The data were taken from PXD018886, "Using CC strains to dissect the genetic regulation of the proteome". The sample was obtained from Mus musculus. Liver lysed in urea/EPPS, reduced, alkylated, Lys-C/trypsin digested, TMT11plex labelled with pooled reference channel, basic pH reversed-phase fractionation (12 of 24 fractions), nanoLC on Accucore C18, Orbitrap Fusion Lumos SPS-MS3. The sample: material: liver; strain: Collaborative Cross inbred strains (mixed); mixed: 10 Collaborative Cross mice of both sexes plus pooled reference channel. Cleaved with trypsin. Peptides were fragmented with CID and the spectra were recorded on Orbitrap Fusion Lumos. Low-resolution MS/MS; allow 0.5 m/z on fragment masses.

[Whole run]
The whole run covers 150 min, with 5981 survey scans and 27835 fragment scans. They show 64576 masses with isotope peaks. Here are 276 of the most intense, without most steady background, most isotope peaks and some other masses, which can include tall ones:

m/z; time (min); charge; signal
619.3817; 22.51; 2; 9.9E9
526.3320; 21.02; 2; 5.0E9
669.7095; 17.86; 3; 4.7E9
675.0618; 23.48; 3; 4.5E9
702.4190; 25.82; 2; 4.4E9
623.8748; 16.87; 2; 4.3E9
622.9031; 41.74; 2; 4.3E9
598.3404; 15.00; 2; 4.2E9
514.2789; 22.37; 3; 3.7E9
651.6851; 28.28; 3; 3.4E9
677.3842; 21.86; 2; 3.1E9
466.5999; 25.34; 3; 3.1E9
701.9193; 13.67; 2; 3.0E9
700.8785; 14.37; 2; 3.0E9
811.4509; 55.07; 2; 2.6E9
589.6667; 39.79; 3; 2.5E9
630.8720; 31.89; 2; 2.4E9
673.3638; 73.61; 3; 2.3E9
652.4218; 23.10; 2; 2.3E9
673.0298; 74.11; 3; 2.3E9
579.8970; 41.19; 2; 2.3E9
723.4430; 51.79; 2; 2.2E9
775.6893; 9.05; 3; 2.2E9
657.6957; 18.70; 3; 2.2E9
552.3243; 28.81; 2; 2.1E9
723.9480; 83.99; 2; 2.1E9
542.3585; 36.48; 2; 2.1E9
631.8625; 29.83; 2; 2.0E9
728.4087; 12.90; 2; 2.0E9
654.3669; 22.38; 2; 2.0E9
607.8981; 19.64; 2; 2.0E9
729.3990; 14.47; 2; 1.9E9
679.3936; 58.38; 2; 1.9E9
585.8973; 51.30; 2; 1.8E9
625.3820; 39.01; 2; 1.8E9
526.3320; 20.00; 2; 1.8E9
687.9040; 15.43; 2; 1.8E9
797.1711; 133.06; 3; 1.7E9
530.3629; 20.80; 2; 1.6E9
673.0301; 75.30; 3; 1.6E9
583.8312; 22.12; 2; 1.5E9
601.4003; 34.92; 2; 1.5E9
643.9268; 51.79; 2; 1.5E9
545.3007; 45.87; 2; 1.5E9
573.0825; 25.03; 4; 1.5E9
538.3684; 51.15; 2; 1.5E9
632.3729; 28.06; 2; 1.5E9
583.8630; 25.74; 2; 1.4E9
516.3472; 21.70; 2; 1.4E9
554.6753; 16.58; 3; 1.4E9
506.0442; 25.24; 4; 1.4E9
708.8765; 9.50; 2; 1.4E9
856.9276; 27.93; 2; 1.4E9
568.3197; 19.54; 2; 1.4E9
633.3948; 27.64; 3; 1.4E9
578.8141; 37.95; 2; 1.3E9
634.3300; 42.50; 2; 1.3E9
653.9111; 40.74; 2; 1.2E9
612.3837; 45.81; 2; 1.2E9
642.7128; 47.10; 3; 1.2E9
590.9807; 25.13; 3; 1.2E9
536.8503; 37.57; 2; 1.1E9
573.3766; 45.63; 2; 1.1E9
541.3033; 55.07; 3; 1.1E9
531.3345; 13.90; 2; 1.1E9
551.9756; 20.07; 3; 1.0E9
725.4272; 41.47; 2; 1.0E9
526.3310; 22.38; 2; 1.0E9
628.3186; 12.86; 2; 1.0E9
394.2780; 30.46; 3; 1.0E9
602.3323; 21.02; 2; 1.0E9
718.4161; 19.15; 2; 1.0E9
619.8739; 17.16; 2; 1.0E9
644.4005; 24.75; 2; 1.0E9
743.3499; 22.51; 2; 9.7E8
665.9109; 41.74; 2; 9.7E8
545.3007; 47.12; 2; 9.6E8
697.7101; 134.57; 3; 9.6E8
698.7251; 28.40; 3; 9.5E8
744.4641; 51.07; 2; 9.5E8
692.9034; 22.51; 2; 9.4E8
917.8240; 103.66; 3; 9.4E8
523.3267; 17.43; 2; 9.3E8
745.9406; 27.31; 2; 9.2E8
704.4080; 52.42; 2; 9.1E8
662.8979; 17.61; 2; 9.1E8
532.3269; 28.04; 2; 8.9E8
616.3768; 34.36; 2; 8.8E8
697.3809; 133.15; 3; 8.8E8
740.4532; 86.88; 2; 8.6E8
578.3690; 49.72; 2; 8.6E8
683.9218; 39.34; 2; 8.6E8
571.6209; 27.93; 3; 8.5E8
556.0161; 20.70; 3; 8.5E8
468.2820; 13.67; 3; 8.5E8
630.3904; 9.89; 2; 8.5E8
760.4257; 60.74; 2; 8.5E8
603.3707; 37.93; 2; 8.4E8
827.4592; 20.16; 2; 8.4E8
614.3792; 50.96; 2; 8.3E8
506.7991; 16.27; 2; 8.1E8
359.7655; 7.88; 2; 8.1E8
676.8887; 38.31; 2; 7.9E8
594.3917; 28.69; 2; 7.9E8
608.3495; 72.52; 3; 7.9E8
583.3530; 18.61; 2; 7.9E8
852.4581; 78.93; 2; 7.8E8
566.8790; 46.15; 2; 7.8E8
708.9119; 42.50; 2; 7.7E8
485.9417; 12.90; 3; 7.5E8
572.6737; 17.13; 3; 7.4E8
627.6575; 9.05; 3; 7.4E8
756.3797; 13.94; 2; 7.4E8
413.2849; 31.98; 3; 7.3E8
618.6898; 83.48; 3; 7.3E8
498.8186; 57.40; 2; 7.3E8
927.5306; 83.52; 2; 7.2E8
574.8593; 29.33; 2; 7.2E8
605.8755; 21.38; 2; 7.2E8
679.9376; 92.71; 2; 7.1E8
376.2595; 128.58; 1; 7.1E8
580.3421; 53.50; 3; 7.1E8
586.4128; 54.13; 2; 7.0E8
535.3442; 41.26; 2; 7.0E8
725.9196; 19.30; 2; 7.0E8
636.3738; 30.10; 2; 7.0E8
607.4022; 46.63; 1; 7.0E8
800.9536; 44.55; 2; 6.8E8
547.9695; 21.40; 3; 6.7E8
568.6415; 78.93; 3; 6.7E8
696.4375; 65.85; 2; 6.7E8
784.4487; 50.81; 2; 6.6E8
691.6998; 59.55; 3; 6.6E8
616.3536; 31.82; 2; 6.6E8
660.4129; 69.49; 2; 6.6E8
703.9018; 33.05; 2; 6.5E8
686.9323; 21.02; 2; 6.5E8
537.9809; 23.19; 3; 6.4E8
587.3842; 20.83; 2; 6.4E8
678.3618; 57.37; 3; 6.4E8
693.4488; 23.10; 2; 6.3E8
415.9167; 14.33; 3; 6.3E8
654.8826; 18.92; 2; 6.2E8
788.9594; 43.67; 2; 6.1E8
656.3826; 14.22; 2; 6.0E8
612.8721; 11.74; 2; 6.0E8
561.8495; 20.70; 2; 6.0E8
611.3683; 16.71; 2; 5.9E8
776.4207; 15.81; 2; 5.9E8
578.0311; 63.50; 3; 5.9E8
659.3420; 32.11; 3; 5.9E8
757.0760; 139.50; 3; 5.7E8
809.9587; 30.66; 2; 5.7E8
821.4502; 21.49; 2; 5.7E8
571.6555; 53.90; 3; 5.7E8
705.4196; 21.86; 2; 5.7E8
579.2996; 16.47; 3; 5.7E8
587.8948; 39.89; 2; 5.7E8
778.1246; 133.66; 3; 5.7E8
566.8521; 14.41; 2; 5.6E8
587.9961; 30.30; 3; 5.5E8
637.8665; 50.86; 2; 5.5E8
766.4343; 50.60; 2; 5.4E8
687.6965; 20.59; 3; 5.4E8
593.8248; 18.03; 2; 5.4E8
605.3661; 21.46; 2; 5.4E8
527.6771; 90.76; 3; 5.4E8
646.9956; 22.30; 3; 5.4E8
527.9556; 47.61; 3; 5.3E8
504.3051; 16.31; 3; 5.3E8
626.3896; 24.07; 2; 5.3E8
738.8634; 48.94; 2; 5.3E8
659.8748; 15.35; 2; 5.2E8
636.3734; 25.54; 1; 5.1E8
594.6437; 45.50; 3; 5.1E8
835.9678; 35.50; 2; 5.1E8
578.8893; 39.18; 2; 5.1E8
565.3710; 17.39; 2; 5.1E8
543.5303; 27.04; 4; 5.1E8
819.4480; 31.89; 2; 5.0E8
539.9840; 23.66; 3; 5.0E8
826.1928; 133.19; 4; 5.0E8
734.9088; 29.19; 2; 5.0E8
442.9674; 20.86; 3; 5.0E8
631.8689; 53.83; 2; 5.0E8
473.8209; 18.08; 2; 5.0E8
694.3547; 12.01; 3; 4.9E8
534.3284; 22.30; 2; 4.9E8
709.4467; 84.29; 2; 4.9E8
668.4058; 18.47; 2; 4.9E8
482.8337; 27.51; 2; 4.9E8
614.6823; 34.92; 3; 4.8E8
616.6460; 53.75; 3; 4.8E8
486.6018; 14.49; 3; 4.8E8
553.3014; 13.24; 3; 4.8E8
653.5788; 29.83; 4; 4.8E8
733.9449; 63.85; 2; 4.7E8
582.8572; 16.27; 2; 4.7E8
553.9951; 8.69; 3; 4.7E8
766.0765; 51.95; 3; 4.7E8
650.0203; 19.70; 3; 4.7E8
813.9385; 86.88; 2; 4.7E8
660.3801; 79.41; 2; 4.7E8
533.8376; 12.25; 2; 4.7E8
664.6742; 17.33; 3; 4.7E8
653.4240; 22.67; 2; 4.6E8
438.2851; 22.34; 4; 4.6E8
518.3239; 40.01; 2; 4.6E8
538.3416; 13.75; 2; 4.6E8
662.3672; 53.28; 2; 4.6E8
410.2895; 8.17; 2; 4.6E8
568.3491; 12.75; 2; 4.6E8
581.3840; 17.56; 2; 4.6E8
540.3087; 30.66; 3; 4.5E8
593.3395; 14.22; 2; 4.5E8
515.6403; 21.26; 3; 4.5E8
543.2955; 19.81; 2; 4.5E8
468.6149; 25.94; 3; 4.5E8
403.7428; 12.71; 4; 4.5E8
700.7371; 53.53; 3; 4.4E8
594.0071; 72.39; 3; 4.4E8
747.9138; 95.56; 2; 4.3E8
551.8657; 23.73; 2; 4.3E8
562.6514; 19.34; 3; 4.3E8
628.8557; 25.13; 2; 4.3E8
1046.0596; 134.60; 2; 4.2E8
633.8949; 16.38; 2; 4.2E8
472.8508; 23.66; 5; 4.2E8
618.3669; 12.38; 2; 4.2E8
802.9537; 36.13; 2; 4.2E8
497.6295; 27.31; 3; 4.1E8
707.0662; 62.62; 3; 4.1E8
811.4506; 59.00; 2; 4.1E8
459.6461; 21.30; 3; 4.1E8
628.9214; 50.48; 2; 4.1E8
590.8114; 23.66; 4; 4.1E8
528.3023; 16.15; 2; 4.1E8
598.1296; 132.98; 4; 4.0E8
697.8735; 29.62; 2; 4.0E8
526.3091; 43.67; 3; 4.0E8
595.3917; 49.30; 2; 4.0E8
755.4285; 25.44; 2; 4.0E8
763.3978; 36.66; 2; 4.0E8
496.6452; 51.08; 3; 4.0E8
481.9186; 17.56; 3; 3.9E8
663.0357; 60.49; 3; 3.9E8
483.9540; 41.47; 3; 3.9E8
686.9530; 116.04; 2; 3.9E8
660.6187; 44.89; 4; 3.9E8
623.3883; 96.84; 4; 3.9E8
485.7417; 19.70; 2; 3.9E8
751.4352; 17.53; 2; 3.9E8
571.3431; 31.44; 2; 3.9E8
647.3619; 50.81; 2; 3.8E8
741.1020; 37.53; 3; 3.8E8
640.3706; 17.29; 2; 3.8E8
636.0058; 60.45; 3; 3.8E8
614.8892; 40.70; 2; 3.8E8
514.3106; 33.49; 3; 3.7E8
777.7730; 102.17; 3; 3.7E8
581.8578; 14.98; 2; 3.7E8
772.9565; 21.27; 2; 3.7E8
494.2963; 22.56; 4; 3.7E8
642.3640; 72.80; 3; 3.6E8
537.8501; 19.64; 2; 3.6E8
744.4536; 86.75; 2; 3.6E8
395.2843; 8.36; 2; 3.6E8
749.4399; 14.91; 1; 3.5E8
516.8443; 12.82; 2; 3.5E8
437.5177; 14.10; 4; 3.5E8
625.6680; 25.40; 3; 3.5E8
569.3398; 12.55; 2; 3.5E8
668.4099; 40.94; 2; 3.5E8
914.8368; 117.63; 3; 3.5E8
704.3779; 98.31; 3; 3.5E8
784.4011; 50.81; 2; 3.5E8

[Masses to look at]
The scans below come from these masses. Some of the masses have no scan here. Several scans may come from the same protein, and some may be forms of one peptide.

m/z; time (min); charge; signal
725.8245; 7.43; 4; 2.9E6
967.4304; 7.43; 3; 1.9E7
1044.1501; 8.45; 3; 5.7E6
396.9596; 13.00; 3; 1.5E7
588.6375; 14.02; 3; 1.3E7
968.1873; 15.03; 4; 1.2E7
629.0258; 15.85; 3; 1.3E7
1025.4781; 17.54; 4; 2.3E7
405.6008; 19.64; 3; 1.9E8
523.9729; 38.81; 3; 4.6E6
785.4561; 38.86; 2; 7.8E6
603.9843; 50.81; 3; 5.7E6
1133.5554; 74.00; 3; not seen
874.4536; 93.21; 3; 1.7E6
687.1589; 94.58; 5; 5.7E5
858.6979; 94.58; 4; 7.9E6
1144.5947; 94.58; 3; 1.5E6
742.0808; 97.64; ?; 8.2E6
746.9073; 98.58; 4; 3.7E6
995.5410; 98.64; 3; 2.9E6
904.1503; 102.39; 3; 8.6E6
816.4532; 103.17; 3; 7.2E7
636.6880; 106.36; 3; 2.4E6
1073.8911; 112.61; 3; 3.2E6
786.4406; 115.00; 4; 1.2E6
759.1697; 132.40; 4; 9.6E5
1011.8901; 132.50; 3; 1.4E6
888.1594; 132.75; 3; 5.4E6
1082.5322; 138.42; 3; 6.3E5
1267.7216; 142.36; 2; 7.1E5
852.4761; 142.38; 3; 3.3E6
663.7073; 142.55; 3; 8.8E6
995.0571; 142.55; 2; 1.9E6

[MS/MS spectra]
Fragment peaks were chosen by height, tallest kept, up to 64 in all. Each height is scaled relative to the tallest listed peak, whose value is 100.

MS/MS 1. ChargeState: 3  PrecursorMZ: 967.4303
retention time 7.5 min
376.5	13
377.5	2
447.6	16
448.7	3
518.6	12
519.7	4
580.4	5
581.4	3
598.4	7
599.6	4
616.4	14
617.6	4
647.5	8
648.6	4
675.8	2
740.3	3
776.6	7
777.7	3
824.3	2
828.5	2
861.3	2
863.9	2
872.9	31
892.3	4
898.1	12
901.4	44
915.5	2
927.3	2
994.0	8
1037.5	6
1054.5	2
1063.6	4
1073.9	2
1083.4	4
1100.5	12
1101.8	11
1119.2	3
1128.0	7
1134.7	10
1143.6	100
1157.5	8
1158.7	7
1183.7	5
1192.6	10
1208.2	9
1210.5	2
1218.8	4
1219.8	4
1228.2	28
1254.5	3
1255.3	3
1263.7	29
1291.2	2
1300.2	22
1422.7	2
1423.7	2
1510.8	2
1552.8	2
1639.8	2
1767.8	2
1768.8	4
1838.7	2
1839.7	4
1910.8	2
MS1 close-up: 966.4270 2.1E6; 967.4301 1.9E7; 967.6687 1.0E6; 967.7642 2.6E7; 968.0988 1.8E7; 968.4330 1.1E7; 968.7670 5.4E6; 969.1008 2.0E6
What each peak is:
901.4  y15 2+
872.9  y14 2+
447.6  y2
616.4  b6
376.5  y1
1100.5  b11
518.6  y3
647.5  y4
1157.5  b12
598.4  b6-H2O
1218.8  b24-H2O 2+
519.7  y3 isotope
648.6  y4 isotope
617.6  b6 isotope
1083.4  b11-NH3
599.6  b6-H2O isotope
448.7  y2 isotope
915.5  b9
377.5  y1 isotope
828.5  b8
1422.7  b15
Match: NSTPSEPDSGQGPPAEEEEGEEEAAK[+229.1629] (0.99)

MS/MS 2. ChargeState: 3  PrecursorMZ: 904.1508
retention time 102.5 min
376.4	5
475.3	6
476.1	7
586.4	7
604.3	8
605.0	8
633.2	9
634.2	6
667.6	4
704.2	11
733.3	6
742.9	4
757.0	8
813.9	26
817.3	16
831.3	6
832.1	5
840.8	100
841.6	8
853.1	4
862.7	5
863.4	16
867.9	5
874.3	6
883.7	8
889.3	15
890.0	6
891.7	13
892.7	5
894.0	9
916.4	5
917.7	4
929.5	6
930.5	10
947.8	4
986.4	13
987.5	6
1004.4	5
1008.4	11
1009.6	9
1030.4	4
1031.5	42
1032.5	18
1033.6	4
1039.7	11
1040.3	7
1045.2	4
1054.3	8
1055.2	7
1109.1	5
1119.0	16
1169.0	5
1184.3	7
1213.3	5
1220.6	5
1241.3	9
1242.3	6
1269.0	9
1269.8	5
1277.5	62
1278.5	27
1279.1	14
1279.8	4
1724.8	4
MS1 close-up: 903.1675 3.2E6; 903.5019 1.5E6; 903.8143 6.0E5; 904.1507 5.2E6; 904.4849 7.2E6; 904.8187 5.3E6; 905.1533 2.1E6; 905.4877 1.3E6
What each peak is: none
Match: no peptide assigned

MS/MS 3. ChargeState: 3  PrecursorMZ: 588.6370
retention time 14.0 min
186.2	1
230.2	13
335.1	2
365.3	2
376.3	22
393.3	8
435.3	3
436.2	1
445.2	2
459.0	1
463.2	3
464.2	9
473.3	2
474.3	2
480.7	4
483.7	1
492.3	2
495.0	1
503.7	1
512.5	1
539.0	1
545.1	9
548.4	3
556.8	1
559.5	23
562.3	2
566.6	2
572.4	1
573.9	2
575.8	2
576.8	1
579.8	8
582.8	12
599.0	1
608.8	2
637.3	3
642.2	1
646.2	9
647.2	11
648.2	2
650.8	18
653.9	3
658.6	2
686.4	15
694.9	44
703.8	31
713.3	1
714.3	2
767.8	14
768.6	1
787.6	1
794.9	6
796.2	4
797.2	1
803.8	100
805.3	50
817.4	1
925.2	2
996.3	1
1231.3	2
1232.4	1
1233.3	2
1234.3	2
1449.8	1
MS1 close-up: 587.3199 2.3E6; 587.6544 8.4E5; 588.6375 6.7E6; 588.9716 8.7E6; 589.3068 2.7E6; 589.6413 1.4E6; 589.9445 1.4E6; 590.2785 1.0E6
What each peak is:
694.9  b11 2+
559.5  b8 2+
376.3  y1
650.8  y10 2+
686.4  y11 2+
582.8  precursor-H2O 3+
464.2  b2
393.3  b1
548.4  y3
435.3  y6 2+
637.3  b10 2+
473.3  y2-H2O
573.9  y8 2+
492.3  y7 2+
Match: [+229.1629]-YAPGYNAEVGDK[+229.1629] and a sodium ion in place of a proton (+21.982 Da), position not fixed by the fragments (0.90)

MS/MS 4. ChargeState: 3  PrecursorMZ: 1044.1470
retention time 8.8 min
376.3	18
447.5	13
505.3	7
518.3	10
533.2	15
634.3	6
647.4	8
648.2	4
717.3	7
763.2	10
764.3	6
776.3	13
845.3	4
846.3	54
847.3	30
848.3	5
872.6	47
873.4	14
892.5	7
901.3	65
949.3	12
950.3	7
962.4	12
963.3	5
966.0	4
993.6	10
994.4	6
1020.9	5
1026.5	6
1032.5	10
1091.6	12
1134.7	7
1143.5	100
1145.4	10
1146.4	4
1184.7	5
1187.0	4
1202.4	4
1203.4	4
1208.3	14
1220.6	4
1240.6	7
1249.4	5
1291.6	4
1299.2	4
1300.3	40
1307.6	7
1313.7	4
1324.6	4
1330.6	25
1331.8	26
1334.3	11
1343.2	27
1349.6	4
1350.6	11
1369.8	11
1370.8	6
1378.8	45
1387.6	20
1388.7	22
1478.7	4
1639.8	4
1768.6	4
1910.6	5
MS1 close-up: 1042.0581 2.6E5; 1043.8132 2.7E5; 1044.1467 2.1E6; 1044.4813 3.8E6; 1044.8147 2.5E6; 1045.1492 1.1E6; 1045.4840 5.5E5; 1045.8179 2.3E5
Relative to scan 1, this peptide measures about 230.15 Da heavier. Shared peaks include scan 1's y1, y3, y4, y14 2+ and y15 2+. Moved by the same mass: that scan's b6 to 846.3, b9 to 1145.4, b11 to 1330.6, b12 to 1387.6.
What each peak is:
1143.5  y20 2+
901.3  y15 2+
846.3  b6
872.6  y14 2+
847.3  b6 isotope
1330.6  b11
1387.6  b12
376.3  y1
533.2  b3
776.3  y5
962.4  y7
1091.6  y8
1350.6  y24 2+
993.6  y17 2+
518.3  y3
1145.4  b9
647.4  y4
717.3  b5
505.3  a3
963.3  y7 isotope
1146.4  b9 isotope
1220.6  y9
1202.4  b10
1349.6  y10
1478.7  y11
648.2  y4 isotope
Match: [+229.1629]-N[+0.9840]STPSEPDSGQGPPAEEEEGEEEAAK[+229.1629] (0.90)

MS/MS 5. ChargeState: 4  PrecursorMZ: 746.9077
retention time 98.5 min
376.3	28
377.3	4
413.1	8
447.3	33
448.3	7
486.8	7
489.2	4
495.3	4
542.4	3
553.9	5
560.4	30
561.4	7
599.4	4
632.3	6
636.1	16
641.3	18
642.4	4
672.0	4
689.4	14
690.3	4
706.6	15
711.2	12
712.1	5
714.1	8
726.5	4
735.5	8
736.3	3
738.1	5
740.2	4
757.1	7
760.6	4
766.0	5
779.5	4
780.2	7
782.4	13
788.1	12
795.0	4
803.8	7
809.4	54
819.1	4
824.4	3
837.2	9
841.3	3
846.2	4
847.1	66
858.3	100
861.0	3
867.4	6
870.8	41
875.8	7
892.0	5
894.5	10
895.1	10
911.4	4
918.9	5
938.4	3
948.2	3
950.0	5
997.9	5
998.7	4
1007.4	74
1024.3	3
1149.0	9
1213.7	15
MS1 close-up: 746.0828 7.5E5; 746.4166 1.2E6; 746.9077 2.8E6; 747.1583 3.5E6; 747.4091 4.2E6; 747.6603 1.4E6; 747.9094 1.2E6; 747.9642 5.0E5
What each peak is:
858.3  b13 2+
1007.4  b16 2+
447.3  y2
560.4  y3
376.3  y1
641.3  b4
636.1  y9 2+
706.6  b11 2+
689.4  y4
782.4  y18 3+
894.5  y13 2+
837.2  y12 2+
1149.0  b18 2+
714.1  y10 2+
486.8  y6 2+
561.4  y3 isotope
448.3  y2 isotope
950.0  b15 2+
690.3  y4 isotope
642.4  b4 isotope
377.3  y1 isotope
Match: [+229.1629]-SPQVPVTC[+57.0215]VDVFRPSNPWELAK[+229.1629] (0.99)

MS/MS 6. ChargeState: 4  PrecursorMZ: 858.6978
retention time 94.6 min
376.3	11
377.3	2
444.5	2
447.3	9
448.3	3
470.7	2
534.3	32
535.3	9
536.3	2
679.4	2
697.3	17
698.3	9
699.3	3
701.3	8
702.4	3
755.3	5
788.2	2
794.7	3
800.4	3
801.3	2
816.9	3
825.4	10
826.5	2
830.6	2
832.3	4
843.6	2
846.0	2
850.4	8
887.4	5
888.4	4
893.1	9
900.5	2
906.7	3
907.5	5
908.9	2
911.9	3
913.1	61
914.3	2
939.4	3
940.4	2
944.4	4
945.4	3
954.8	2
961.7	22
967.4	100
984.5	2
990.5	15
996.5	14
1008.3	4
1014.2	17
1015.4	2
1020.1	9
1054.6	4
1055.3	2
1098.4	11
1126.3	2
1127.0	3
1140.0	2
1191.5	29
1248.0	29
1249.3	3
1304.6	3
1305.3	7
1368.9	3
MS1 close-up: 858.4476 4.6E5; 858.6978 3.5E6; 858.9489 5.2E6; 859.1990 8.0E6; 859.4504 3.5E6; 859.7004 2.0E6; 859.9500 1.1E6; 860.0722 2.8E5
What each peak is:
534.3  y3
697.3  y4
376.3  y1
825.4  y5
535.3  y3 isotope
698.3  y4 isotope
447.3  y2
701.3  b5
887.4  b6
448.3  y2 isotope
702.4  b5 isotope
939.4  y6
826.5  y5 isotope
377.3  y1 isotope
1126.3  b20 2+
940.4  y6 isotope
Match: [+229.1629]-ITSAVWGPLGEC[+57.0215]VIAGHESGELNQYSAK[+229.1629] (0.99)

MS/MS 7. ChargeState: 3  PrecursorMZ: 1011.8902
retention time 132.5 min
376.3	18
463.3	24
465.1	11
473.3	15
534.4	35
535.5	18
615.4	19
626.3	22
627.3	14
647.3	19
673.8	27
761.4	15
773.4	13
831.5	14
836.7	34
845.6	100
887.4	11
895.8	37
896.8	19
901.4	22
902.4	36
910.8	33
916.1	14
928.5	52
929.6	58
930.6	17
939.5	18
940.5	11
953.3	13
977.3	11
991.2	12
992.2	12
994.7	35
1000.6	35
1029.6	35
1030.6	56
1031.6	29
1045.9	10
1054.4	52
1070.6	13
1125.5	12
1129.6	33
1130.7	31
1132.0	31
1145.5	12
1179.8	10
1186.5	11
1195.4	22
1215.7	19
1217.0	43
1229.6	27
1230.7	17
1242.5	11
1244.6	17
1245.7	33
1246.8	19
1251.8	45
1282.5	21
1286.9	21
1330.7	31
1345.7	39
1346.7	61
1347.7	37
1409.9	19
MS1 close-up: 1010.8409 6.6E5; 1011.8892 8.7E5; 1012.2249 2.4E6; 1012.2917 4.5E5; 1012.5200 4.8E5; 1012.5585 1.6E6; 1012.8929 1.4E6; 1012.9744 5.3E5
What each peak is:
929.6  b16-H2O 2+
1030.6  b8
928.5  y7
1345.7  b11
895.8  y15 2+
534.4  y3
1029.6  y8
836.7  b14 2+
1129.6  b9
1031.6  b8 isotope
463.3  y2
626.3  b4
647.3  y4
1215.7  y10
376.3  y1
1244.6  b10
831.5  y6
773.4  b5
953.3  y16 2+
Match: [+229.1629]-ALIVFGAEVDTPNDFGETPALIASK[+229.1629] (0.99)

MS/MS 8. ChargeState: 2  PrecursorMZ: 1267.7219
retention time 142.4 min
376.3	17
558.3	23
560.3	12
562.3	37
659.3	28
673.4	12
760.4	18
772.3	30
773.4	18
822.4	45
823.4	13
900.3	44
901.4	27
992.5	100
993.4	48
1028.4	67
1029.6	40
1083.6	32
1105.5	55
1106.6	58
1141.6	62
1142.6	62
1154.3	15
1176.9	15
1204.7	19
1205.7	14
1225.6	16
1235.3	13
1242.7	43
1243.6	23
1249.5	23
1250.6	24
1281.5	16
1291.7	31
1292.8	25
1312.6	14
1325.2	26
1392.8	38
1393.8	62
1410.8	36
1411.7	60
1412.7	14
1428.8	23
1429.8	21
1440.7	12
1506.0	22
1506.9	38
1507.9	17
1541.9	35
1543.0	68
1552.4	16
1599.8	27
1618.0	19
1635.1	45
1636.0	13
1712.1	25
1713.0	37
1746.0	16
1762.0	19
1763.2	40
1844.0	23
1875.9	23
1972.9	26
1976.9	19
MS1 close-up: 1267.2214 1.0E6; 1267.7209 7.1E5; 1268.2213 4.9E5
What each peak is:
992.5  y7
1543.0  b12
1411.7  b11-H2O
1105.5  y8
993.4  y7 isotope
822.4  y5
1635.1  y13
900.3  b6
1763.2  y14
1392.8  y11
562.3  y3
1713.0  b14
1291.7  y10
772.3  b5
659.3  b4
1599.8  b13
901.4  b6 isotope
1972.9  b16
1292.8  y10 isotope
1875.9  y15
558.3  b3
1844.0  b15
1506.0  y12
1618.0  y13-NH3
1204.7  y9
1976.9  y16
773.4  b5 isotope
376.3  y1
1225.6  b9-H2O
1746.0  y14-NH3
1312.6  b10-H2O
1412.7  b11-H2O isotope
1205.7  y9 isotope
823.4  y5 isotope
1636.0  y13 isotope
673.4  y4-H2O
Match: [+229.1629]-AQETLQQ[+0.9840]LTSVLGLMESVK[+229.1629] (0.45) or [+229.1629]-AQETLQQLTSVLGLMESVK[+229.1629] isolated at M+1 (0.35) or [+229.1629]-AQETLQ[+0.9840]QLTSVLGLMESVK[+229.1629] (0.05)

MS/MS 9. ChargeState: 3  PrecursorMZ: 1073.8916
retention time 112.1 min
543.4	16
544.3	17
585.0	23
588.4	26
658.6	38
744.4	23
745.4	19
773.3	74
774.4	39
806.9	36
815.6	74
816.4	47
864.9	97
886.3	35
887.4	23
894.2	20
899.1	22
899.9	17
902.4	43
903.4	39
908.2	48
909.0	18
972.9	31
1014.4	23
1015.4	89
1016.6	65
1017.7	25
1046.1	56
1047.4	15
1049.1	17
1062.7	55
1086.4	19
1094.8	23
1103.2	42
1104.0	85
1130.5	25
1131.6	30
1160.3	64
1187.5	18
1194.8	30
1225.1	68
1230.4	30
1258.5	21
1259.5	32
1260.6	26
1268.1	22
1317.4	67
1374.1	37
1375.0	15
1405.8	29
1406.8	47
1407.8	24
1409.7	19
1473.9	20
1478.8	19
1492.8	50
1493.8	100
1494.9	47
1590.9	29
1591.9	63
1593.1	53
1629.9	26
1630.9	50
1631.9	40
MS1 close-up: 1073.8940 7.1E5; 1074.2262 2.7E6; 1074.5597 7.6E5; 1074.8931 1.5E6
What each peak is:
864.9  b14 2+
1015.4  y10
1104.0  y21 2+
773.3  b5
815.6  y15 2+
1016.6  y10 isotope
1492.8  y14
908.2  b15 2+
902.4  y9
1103.2  b18 2+
774.4  b5 isotope
886.3  b6
1590.9  b13
1405.8  y13
1629.9  y15
588.4  y5
1130.5  y11
887.4  b6 isotope
744.4  y7
1014.4  b7
899.1  b15-H2O 2+
1258.5  y12
544.3  b3
543.4  b8 2+
Match: [+229.1629]-SQVNDLQATFSGIHSFQDLSAGVLAQTR (0.99)

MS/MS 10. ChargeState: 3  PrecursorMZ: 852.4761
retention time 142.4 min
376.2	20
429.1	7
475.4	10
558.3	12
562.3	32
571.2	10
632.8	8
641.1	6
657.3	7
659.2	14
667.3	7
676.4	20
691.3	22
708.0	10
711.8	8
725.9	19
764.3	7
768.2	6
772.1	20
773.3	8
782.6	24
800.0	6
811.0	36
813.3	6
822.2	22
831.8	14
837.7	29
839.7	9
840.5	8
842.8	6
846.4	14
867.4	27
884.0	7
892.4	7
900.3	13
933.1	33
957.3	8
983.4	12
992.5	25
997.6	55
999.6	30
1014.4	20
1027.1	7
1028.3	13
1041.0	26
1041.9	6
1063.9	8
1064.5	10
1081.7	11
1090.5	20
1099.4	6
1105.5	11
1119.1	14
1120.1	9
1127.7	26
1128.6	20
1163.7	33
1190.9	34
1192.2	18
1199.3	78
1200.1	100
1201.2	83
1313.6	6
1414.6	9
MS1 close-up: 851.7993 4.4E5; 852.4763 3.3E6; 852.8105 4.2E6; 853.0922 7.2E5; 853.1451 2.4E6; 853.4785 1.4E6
What each peak is: none
Match: not identified

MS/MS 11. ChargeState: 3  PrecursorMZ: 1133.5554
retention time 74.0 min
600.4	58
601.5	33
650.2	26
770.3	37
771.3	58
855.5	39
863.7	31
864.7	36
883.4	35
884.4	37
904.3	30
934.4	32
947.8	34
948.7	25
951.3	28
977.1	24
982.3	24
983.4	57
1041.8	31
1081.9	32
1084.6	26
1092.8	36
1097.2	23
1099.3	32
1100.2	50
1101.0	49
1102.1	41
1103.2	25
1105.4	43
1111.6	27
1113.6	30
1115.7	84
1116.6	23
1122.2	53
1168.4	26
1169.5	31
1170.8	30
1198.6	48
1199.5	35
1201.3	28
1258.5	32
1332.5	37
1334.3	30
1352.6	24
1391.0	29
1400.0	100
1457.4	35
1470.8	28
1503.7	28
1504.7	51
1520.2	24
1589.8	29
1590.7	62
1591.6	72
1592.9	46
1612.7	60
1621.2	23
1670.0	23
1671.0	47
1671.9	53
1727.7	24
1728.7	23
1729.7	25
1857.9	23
What each peak is:
600.4  b4
1198.6  b10
770.3  b6
1199.5  b10 isotope
883.4  b7
947.8  b16 2+
1099.3  y19 2+
863.7  y15 2+
904.3  b15 2+
1589.8  y14
951.3  y8
1111.6  y9
1168.4  y10
982.3  b8
1670.0  b14
Match: [+229.1629]-VGVDGLLVTDTQLEHSGNYGC[+57.0215]YAEENGLR isolated at M+3 (0.70) or [+229.1629]-VGVDGLLVTDTQLEHSGNYGC[+57.0215]YAEEN[+0.9840]GLR isolated at M+2 (0.15) or other (0.15)

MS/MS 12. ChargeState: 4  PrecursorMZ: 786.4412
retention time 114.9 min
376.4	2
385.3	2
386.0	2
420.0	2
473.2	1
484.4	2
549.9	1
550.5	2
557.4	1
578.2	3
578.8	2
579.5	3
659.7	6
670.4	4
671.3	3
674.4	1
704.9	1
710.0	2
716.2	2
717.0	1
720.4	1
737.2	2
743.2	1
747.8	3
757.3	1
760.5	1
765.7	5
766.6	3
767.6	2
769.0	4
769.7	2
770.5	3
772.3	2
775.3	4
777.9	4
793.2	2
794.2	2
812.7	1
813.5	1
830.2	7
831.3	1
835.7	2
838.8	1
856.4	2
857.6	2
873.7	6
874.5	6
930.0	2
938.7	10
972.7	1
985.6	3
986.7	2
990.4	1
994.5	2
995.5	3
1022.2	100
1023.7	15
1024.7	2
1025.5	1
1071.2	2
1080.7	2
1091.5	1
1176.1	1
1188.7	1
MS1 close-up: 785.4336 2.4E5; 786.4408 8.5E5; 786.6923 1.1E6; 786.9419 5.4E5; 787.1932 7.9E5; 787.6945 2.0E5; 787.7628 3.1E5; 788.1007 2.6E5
What each peak is:
873.7  y16 2+
765.7  y14 2+
670.4  b4
775.3  y7-H2O
985.6  b7
716.2  y13 2+
994.5  y18 2+
769.7  b5
986.7  b7 isotope
Match: [+229.1629]-TLLLVSELGLESEVLPVRGDHPAAQNR (0.99)

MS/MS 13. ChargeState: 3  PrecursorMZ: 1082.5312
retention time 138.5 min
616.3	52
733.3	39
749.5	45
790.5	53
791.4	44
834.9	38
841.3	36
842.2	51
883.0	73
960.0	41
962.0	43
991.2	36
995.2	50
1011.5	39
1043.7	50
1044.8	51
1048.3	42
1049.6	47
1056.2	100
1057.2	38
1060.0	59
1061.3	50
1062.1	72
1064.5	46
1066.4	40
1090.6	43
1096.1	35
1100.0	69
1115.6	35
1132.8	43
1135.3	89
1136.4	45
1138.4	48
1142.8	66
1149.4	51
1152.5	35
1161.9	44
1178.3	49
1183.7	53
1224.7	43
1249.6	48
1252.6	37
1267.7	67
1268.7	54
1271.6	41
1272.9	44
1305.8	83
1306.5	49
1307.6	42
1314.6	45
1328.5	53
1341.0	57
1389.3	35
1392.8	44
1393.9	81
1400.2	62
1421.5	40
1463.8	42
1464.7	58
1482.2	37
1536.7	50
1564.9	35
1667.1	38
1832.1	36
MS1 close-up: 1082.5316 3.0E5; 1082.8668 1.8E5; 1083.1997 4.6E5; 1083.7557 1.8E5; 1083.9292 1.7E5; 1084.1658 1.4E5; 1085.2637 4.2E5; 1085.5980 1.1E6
What each peak is:
1056.2  b18 2+
1135.3  y9
1305.8  y11 or b22 2+
1328.5  b10
616.3  b4
1536.7  b26 2+
1136.4  y9 isotope
749.5  y6
1392.8  y12
1463.8  y13
1271.6  b9
960.0  y17 2+
733.3  b11 2+
841.3  b13 2+
1564.9  y14
Match: [+229.1629]-AEADTFMFEGHDTTASGLSWILYNLAR (0.99)

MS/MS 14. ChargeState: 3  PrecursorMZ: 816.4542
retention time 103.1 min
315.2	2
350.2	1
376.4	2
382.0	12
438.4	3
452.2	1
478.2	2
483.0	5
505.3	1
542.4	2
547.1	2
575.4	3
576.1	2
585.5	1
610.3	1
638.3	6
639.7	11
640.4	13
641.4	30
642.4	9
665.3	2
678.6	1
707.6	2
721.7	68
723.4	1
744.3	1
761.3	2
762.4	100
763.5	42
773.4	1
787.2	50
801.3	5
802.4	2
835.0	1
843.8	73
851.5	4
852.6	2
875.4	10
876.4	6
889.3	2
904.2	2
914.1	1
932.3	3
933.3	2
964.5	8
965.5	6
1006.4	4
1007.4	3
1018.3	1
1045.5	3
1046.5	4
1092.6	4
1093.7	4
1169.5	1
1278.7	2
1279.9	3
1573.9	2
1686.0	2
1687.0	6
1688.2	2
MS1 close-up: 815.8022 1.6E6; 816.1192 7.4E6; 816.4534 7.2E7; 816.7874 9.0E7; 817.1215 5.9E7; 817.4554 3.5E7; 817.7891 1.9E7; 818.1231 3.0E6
What each peak is:
762.4  y4
843.8  b14 2+
721.7  b12 2+
787.2  b13 2+
763.5  y4 isotope
641.4  b5
640.4  b11 2+
382.0  y4 2+
875.4  y5
642.4  b5 isotope
964.5  b8
965.5  b8 isotope
876.4  y5 isotope
1092.6  b9
1006.4  y6
851.5  b7
575.4  b10 2+
438.4  y5 2+
852.6  b7 isotope
1686.0  b14
665.3  y3
1278.7  b11
1169.5  y7
Match: [+229.1629]-AIGAVPLIQGEYMIPC[+57.0215]EK[+229.1629] (0.99)

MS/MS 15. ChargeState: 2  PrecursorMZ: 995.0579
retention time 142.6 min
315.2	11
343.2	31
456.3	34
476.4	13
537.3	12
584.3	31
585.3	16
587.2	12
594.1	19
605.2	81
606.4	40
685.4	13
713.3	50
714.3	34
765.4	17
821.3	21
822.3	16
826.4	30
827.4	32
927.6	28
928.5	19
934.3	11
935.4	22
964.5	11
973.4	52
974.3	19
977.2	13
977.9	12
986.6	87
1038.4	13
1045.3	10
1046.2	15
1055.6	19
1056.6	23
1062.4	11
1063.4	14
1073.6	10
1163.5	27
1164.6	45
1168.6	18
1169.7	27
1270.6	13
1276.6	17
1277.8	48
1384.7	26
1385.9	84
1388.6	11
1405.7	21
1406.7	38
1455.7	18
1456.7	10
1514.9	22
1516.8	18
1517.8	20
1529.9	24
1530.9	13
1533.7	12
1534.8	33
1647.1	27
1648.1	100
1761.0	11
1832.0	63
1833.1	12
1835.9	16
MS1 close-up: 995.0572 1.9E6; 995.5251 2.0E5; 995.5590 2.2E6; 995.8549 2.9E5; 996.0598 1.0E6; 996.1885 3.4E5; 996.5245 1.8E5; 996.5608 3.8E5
What each peak is:
605.2  y5
713.3  b4
606.4  y5 isotope
456.3  b2
584.3  b3
343.2  b1
826.4  b5
927.6  b6
1647.1  y14
1163.5  y10
1384.7  b10
1405.7  y12
821.3  y7
1517.8  y13-NH3 isotope
1055.6  b7
928.5  b6 isotope
1516.8  y13-NH3
1168.6  b8
1276.6  y11
585.3  b3 isotope
476.4  y4
685.4  a4
587.2  y5-H2O
1533.7  y13
934.3  y8
1388.6  y12-NH3
315.2  a1
1062.4  y9
Match: [+229.1629]-ILQELTQLTDELTSR (0.99)

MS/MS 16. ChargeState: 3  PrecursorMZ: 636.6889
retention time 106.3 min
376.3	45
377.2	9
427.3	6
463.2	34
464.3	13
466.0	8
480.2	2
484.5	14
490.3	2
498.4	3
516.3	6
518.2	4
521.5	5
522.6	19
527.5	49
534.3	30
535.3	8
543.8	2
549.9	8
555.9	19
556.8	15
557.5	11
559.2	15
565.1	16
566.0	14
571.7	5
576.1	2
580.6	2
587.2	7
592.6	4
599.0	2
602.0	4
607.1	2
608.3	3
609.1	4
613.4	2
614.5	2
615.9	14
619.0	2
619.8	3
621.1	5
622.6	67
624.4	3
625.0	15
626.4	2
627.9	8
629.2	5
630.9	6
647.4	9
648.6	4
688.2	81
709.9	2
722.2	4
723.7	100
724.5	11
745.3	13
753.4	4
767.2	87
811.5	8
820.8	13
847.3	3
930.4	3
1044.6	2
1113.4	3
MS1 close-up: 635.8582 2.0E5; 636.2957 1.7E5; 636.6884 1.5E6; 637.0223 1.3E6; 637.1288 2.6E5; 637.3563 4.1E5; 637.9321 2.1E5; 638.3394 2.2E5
What each peak is:
723.7  b11 2+
767.2  b12 2+
688.2  b10 2+
622.6  b9-H2O 2+
376.3  y1
463.2  y2
534.3  y3
522.6  b7 2+
464.3  y2 isotope
647.4  y4
377.2  y1 isotope
535.3  y3 isotope
648.6  y4 isotope
930.4  b6
613.4  b3-H2O
Match: [+229.1629]-NTWPMAISMLASK[+229.1629] (0.99)

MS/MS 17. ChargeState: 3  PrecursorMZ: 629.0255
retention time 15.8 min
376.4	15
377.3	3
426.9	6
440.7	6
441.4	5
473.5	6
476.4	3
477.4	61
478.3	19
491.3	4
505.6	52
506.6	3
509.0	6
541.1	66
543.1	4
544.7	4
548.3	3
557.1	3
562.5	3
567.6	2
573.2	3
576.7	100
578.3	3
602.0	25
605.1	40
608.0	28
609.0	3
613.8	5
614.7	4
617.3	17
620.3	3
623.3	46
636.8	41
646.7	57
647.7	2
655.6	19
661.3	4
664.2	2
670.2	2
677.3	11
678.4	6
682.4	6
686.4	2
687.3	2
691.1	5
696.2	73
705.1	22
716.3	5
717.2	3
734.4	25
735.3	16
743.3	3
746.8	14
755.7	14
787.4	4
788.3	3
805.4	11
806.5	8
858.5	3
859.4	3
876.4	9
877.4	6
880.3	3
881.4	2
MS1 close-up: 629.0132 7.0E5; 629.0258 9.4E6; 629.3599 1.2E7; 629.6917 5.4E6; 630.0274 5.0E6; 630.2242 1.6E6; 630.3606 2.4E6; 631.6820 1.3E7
What each peak is:
576.7  b9 2+
541.1  b8 2+
477.4  y2
505.6  b7 2+
623.3  precursor-H2O 3+
605.1  b10 2+
734.4  y5
705.1  b12 2+
655.6  b11 2+
478.3  y2 isotope
376.4  y1
755.7  b13 2+
677.3  y4
805.4  y6
876.4  y7
877.4  y7 isotope
678.4  y4 isotope
880.3  b6
377.3  y1 isotope
573.2  b3
743.3  b5
881.4  b6 isotope
686.4  b4
Match: [+229.1629]-PM[+15.9949]VLGHEAAGTVTK[+229.1629] (0.98)

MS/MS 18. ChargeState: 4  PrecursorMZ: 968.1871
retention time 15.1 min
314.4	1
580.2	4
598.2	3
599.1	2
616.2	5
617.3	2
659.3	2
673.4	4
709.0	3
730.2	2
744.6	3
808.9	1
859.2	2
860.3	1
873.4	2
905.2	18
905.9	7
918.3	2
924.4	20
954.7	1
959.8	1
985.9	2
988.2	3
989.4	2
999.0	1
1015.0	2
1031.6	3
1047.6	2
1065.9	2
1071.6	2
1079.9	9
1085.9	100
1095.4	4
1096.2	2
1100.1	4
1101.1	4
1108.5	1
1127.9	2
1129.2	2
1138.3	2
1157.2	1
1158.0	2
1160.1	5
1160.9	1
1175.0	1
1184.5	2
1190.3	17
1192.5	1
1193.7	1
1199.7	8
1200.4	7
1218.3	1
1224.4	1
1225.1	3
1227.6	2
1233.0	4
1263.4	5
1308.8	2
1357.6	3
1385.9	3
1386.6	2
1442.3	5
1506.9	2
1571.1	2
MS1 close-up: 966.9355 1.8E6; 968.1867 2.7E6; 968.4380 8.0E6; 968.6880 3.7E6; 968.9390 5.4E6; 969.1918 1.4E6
What each peak is:
1085.9  y29 3+
924.4  y24 3+
905.2  b18 2+ or y23 3+
1190.3  y32 3+
1079.9  y29-NH3 3+ or y29-H2O 3+
616.2  b6
1160.1  y19 2+
1100.1  b11
673.4  y10 2+
1101.1  b11 isotope
1095.4  y18 2+
988.2  y9
730.2  y7
1227.6  b24 2+
617.3  b6 isotope
873.4  y14 2+
Match: NSTPSEPDSGQGPPAEEEEGEEEAAK[+229.1629]EEAEAQGVR (0.99)

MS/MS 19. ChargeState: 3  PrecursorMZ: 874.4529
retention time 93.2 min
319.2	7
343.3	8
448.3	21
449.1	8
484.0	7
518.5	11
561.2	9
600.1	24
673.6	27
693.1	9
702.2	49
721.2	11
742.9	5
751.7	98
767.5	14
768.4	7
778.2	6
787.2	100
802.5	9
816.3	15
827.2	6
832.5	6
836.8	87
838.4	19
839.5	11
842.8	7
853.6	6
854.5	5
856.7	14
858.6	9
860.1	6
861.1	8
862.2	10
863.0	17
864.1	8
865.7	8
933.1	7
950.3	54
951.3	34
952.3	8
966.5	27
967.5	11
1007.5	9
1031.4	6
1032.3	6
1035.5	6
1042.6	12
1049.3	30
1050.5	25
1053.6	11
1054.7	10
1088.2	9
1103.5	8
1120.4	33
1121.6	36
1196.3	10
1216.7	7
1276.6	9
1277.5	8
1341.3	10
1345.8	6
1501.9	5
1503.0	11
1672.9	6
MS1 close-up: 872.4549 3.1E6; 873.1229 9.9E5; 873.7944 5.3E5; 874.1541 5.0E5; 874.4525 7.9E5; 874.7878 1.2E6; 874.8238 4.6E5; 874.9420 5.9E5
What each peak is:
787.2  b14 2+
751.7  b13 2+
836.8  b15 2+
950.3  y8
702.2  b12 2+
951.3  y8 isotope
1120.4  y10
1049.3  y9
966.5  b8
673.6  b11 2+
1050.5  y9 isotope
838.4  b6
767.5  b5
967.5  b8 isotope
839.5  b6 isotope
721.2  y6
1053.6  b9
561.2  y5
1276.6  y12
1277.5  y12 isotope
343.3  b1
319.2  y3
768.4  b5 isotope
1216.7  b10
1345.8  b11
1501.9  b13
Match: [+229.1629]-LPLTLAGASYEGVAVNDC[+57.0215]IESGR (0.99)

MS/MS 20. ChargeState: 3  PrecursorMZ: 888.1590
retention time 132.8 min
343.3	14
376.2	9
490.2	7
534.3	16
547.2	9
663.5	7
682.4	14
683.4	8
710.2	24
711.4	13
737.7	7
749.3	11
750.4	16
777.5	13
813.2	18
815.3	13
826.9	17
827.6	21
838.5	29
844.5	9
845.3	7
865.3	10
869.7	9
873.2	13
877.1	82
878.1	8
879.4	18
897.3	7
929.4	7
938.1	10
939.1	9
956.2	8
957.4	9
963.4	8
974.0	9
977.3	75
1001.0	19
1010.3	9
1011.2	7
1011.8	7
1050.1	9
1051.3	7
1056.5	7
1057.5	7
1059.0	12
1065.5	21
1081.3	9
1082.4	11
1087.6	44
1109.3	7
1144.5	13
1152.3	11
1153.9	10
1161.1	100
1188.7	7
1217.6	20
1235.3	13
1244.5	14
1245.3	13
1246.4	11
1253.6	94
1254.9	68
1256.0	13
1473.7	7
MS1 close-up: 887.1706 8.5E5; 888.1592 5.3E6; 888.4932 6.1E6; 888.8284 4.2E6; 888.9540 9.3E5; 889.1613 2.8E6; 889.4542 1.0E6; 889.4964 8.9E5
What each peak is: none
Match: unknown

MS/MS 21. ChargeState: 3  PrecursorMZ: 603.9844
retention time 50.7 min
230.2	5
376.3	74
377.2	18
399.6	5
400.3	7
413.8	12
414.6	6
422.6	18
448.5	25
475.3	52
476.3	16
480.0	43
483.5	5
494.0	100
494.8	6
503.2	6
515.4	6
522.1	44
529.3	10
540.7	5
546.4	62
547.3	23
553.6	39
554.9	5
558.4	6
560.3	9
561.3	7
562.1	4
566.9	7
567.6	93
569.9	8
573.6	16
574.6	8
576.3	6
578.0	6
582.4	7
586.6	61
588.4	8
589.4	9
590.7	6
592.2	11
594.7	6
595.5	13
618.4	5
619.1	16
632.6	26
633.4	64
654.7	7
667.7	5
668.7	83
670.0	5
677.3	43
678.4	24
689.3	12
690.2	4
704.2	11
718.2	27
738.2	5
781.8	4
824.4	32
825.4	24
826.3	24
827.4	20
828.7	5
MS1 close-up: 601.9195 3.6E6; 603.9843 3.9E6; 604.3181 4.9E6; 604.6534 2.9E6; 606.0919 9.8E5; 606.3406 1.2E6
What each peak is:
494.0  b5 2+
567.6  b6 2+
668.7  b8 2+
376.3  y1
546.4  y3
475.3  y2
677.3  y4
824.4  y5
718.2  b9 2+
678.4  y4 isotope
547.3  y3 isotope
377.2  y1 isotope
476.3  y2 isotope
413.8  b4 2+
689.3  b3
529.3  b2
690.2  b3 isotope
Match: [+229.1629]-WIC[+57.0215]HC[+57.0215]FMAVK[+229.1629] (0.99)

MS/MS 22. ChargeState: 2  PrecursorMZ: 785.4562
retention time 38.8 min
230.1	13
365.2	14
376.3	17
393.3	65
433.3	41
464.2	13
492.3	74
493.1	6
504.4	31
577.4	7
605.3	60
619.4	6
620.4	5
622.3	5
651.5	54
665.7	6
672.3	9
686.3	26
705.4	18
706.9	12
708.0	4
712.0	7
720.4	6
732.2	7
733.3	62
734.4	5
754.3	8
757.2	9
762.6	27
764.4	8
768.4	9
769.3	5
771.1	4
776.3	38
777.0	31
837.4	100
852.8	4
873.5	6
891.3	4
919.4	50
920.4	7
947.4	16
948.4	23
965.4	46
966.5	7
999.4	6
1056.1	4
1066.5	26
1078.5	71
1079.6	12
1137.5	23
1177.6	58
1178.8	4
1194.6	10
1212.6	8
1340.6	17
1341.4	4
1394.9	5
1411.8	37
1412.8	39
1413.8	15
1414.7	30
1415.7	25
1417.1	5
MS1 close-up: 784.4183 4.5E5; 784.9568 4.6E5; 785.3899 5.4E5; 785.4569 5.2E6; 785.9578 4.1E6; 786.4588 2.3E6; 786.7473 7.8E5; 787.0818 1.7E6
What each peak is:
837.4  y6
492.3  b2
1078.5  y8
393.3  b1
733.3  b4
605.3  b3
1177.6  y9
651.5  y4
919.4  b6
965.4  y7
433.3  y2
776.3  precursor-H2O 2+
504.4  y3
1066.5  b7
1137.5  b8
948.4  y7-NH3
705.4  a4
376.3  y1
947.4  y7-H2O
365.2  a1
464.2  a2
1079.6  y8 isotope
1194.6  b9
577.4  a3
966.5  y7 isotope
920.4  b6 isotope
493.1  b2 isotope
734.4  b4 isotope
1178.8  y9 isotope
Match: [+229.1629]-YVLQGEFAGK[+229.1629] (0.99)

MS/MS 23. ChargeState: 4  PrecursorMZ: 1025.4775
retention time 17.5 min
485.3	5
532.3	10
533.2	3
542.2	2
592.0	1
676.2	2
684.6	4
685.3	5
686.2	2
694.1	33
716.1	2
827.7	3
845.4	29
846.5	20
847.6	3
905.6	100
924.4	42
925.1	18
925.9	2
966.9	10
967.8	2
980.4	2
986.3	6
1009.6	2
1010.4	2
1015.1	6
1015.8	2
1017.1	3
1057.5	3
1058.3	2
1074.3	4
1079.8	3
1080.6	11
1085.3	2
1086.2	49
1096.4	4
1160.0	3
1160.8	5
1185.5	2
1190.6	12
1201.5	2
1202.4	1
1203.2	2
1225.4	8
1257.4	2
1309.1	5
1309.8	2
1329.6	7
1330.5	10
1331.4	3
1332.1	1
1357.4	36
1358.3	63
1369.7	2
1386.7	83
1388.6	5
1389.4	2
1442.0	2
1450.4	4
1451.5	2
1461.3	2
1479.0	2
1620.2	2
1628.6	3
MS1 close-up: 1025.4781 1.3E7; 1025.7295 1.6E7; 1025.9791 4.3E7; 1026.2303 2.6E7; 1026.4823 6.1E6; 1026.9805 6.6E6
Compared with scan 18, the neutral mass is about 229.16 Da heavier. The peaks in common include scan 18's y19 2+. Shifted by that mass: scan 18's b6 to 845.4, b11 to 1329.6.
What each peak is:
905.6  y23 3+
1386.7  b12
924.4  y24 3+ or b7-H2O
1357.4  y23 2+
694.1  b12 2+
845.4  b6
846.5  b6 isotope
966.9  y25 3+ or y16 2+
532.3  b3
1329.6  b11
1160.0  y19 2+
533.2  b3 isotope
1057.5  b8
1201.5  b10
1202.4  b10 isotope
Match: [+229.1629]-NSTPSEPDSGQGPPAEEEEGEEEAAK[+229.1629]EEAEAQGVR (0.90)

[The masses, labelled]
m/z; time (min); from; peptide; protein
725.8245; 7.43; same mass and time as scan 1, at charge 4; NSTPSEPDSGQGPPAEEEEGEEEAAK[+229.1629]; Hdgf
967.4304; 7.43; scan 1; NSTPSEPDSGQGPPAEEEEGEEEAAK[+229.1629]; Hdgf
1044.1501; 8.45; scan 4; [+229.1629]-N[+0.9840]STPSEPDSGQGPPAEEEEGEEEAAK[+229.1629]; Hdgf
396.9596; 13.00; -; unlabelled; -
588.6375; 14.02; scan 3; [+229.1629]-YAPGYNAEVGDK[+229.1629] + a sodium ion in place of a proton (+21.982 Da) (site open); Ndufa10
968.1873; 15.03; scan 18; NSTPSEPDSGQGPPAEEEEGEEEAAK[+229.1629]EEAEAQGVR; Hdgf
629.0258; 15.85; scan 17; [+229.1629]-PM[+15.9949]VLGHEAAGTVTK[+229.1629]; Sord
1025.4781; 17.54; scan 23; [+229.1629]-NSTPSEPDSGQGPPAEEEEGEEEAAK[+229.1629]EEAEAQGVR; Hdgf
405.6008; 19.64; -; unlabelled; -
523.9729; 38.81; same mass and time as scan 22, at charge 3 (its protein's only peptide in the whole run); [+229.1629]-YVLQGEFAGK[+229.1629]; Cdh5 (rests on one peptide)
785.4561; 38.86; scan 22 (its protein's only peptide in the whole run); [+229.1629]-YVLQGEFAGK[+229.1629]; Cdh5 (rests on one peptide)
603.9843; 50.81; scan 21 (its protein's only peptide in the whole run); [+229.1629]-WIC[+57.0215]HC[+57.0215]FMAVK[+229.1629]; Numb (rests on one peptide)
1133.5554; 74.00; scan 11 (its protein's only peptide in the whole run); [+229.1629]-VGVDGLLVTDTQLEHSGNYGC[+57.0215]YAEENGLR isolated at M+3 (uncertain); Sema4g (rests on one peptide)
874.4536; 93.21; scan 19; [+229.1629]-LPLTLAGASYEGVAVNDC[+57.0215]IESGR; Ppox
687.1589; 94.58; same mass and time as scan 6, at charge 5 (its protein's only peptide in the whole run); [+229.1629]-ITSAVWGPLGEC[+57.0215]VIAGHESGELNQYSAK[+229.1629]; Eif3i (rests on one peptide)
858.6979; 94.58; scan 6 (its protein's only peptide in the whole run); [+229.1629]-ITSAVWGPLGEC[+57.0215]VIAGHESGELNQYSAK[+229.1629]; Eif3i (rests on one peptide)
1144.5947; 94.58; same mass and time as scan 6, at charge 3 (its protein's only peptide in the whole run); [+229.1629]-ITSAVWGPLGEC[+57.0215]VIAGHESGELNQYSAK[+229.1629]; Eif3i (rests on one peptide)
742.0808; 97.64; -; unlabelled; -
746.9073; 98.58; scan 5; [+229.1629]-SPQVPVTC[+57.0215]VDVFRPSNPWELAK[+229.1629]; Pla2g6
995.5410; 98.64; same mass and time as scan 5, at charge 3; [+229.1629]-SPQVPVTC[+57.0215]VDVFRPSNPWELAK[+229.1629]; Pla2g6
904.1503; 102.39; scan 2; unlabelled; -
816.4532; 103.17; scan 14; [+229.1629]-AIGAVPLIQGEYMIPC[+57.0215]EK[+229.1629]; Ctsd
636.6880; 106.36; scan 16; [+229.1629]-NTWPMAISMLASK[+229.1629]; Sord
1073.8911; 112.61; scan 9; [+229.1629]-SQVNDLQATFSGIHSFQDLSAGVLAQTR; Plin3
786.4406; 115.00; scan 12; [+229.1629]-TLLLVSELGLESEVLPVRGDHPAAQNR; Ppox
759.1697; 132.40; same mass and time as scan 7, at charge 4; [+229.1629]-ALIVFGAEVDTPNDFGETPALIASK[+229.1629]; Pla2g6
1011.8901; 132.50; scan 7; [+229.1629]-ALIVFGAEVDTPNDFGETPALIASK[+229.1629]; Pla2g6
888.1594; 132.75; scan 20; unlabelled; -
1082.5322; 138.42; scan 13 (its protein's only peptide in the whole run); [+229.1629]-AEADTFMFEGHDTTASGLSWILYNLAR; Cyp4f15 (rests on one peptide)
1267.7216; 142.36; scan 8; [+229.1629]-AQETLQQ[+0.9840]LTSVLGLMESVK[+229.1629] (uncertain); Plin3
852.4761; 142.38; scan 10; unlabelled; -
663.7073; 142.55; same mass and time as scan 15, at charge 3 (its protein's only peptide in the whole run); [+229.1629]-ILQELTQLTDELTSR; Cd209b (rests on one peptide)
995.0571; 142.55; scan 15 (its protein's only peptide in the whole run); [+229.1629]-ILQELTQLTDELTSR; Cd209b (rests on one peptide)

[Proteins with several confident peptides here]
- Scans 1, 4, 18 and 23: 2 peptides of Hepatoma-derived growth factor (Hdgf, P51859). These scans cover residues 198-232 of its 237 residues.
- Scans 5 and 7: 2 peptides of 85/88 kDa calcium-independent phospholipase A2 (Pla2g6, P97819). These scans cover residues 368-392 and 699-720 of its 807 residues.
- Scans 8 and 9: 2 peptides of Perilipin-3 (Plin3, Q9DBG5). These scans cover residues 269-287 and 368-395 of its 437 residues.
- Scans 12 and 19: 2 peptides of Protoporphyrinogen oxidase (Ppox, P51175). These scans cover residues 71-97 and 442-464 of its 477 residues.
- Scans 16 and 17: 2 peptides of Sorbitol dehydrogenase (Sord, Q64442). These scans cover residues 65-78 and 302-314 of its 357 residues.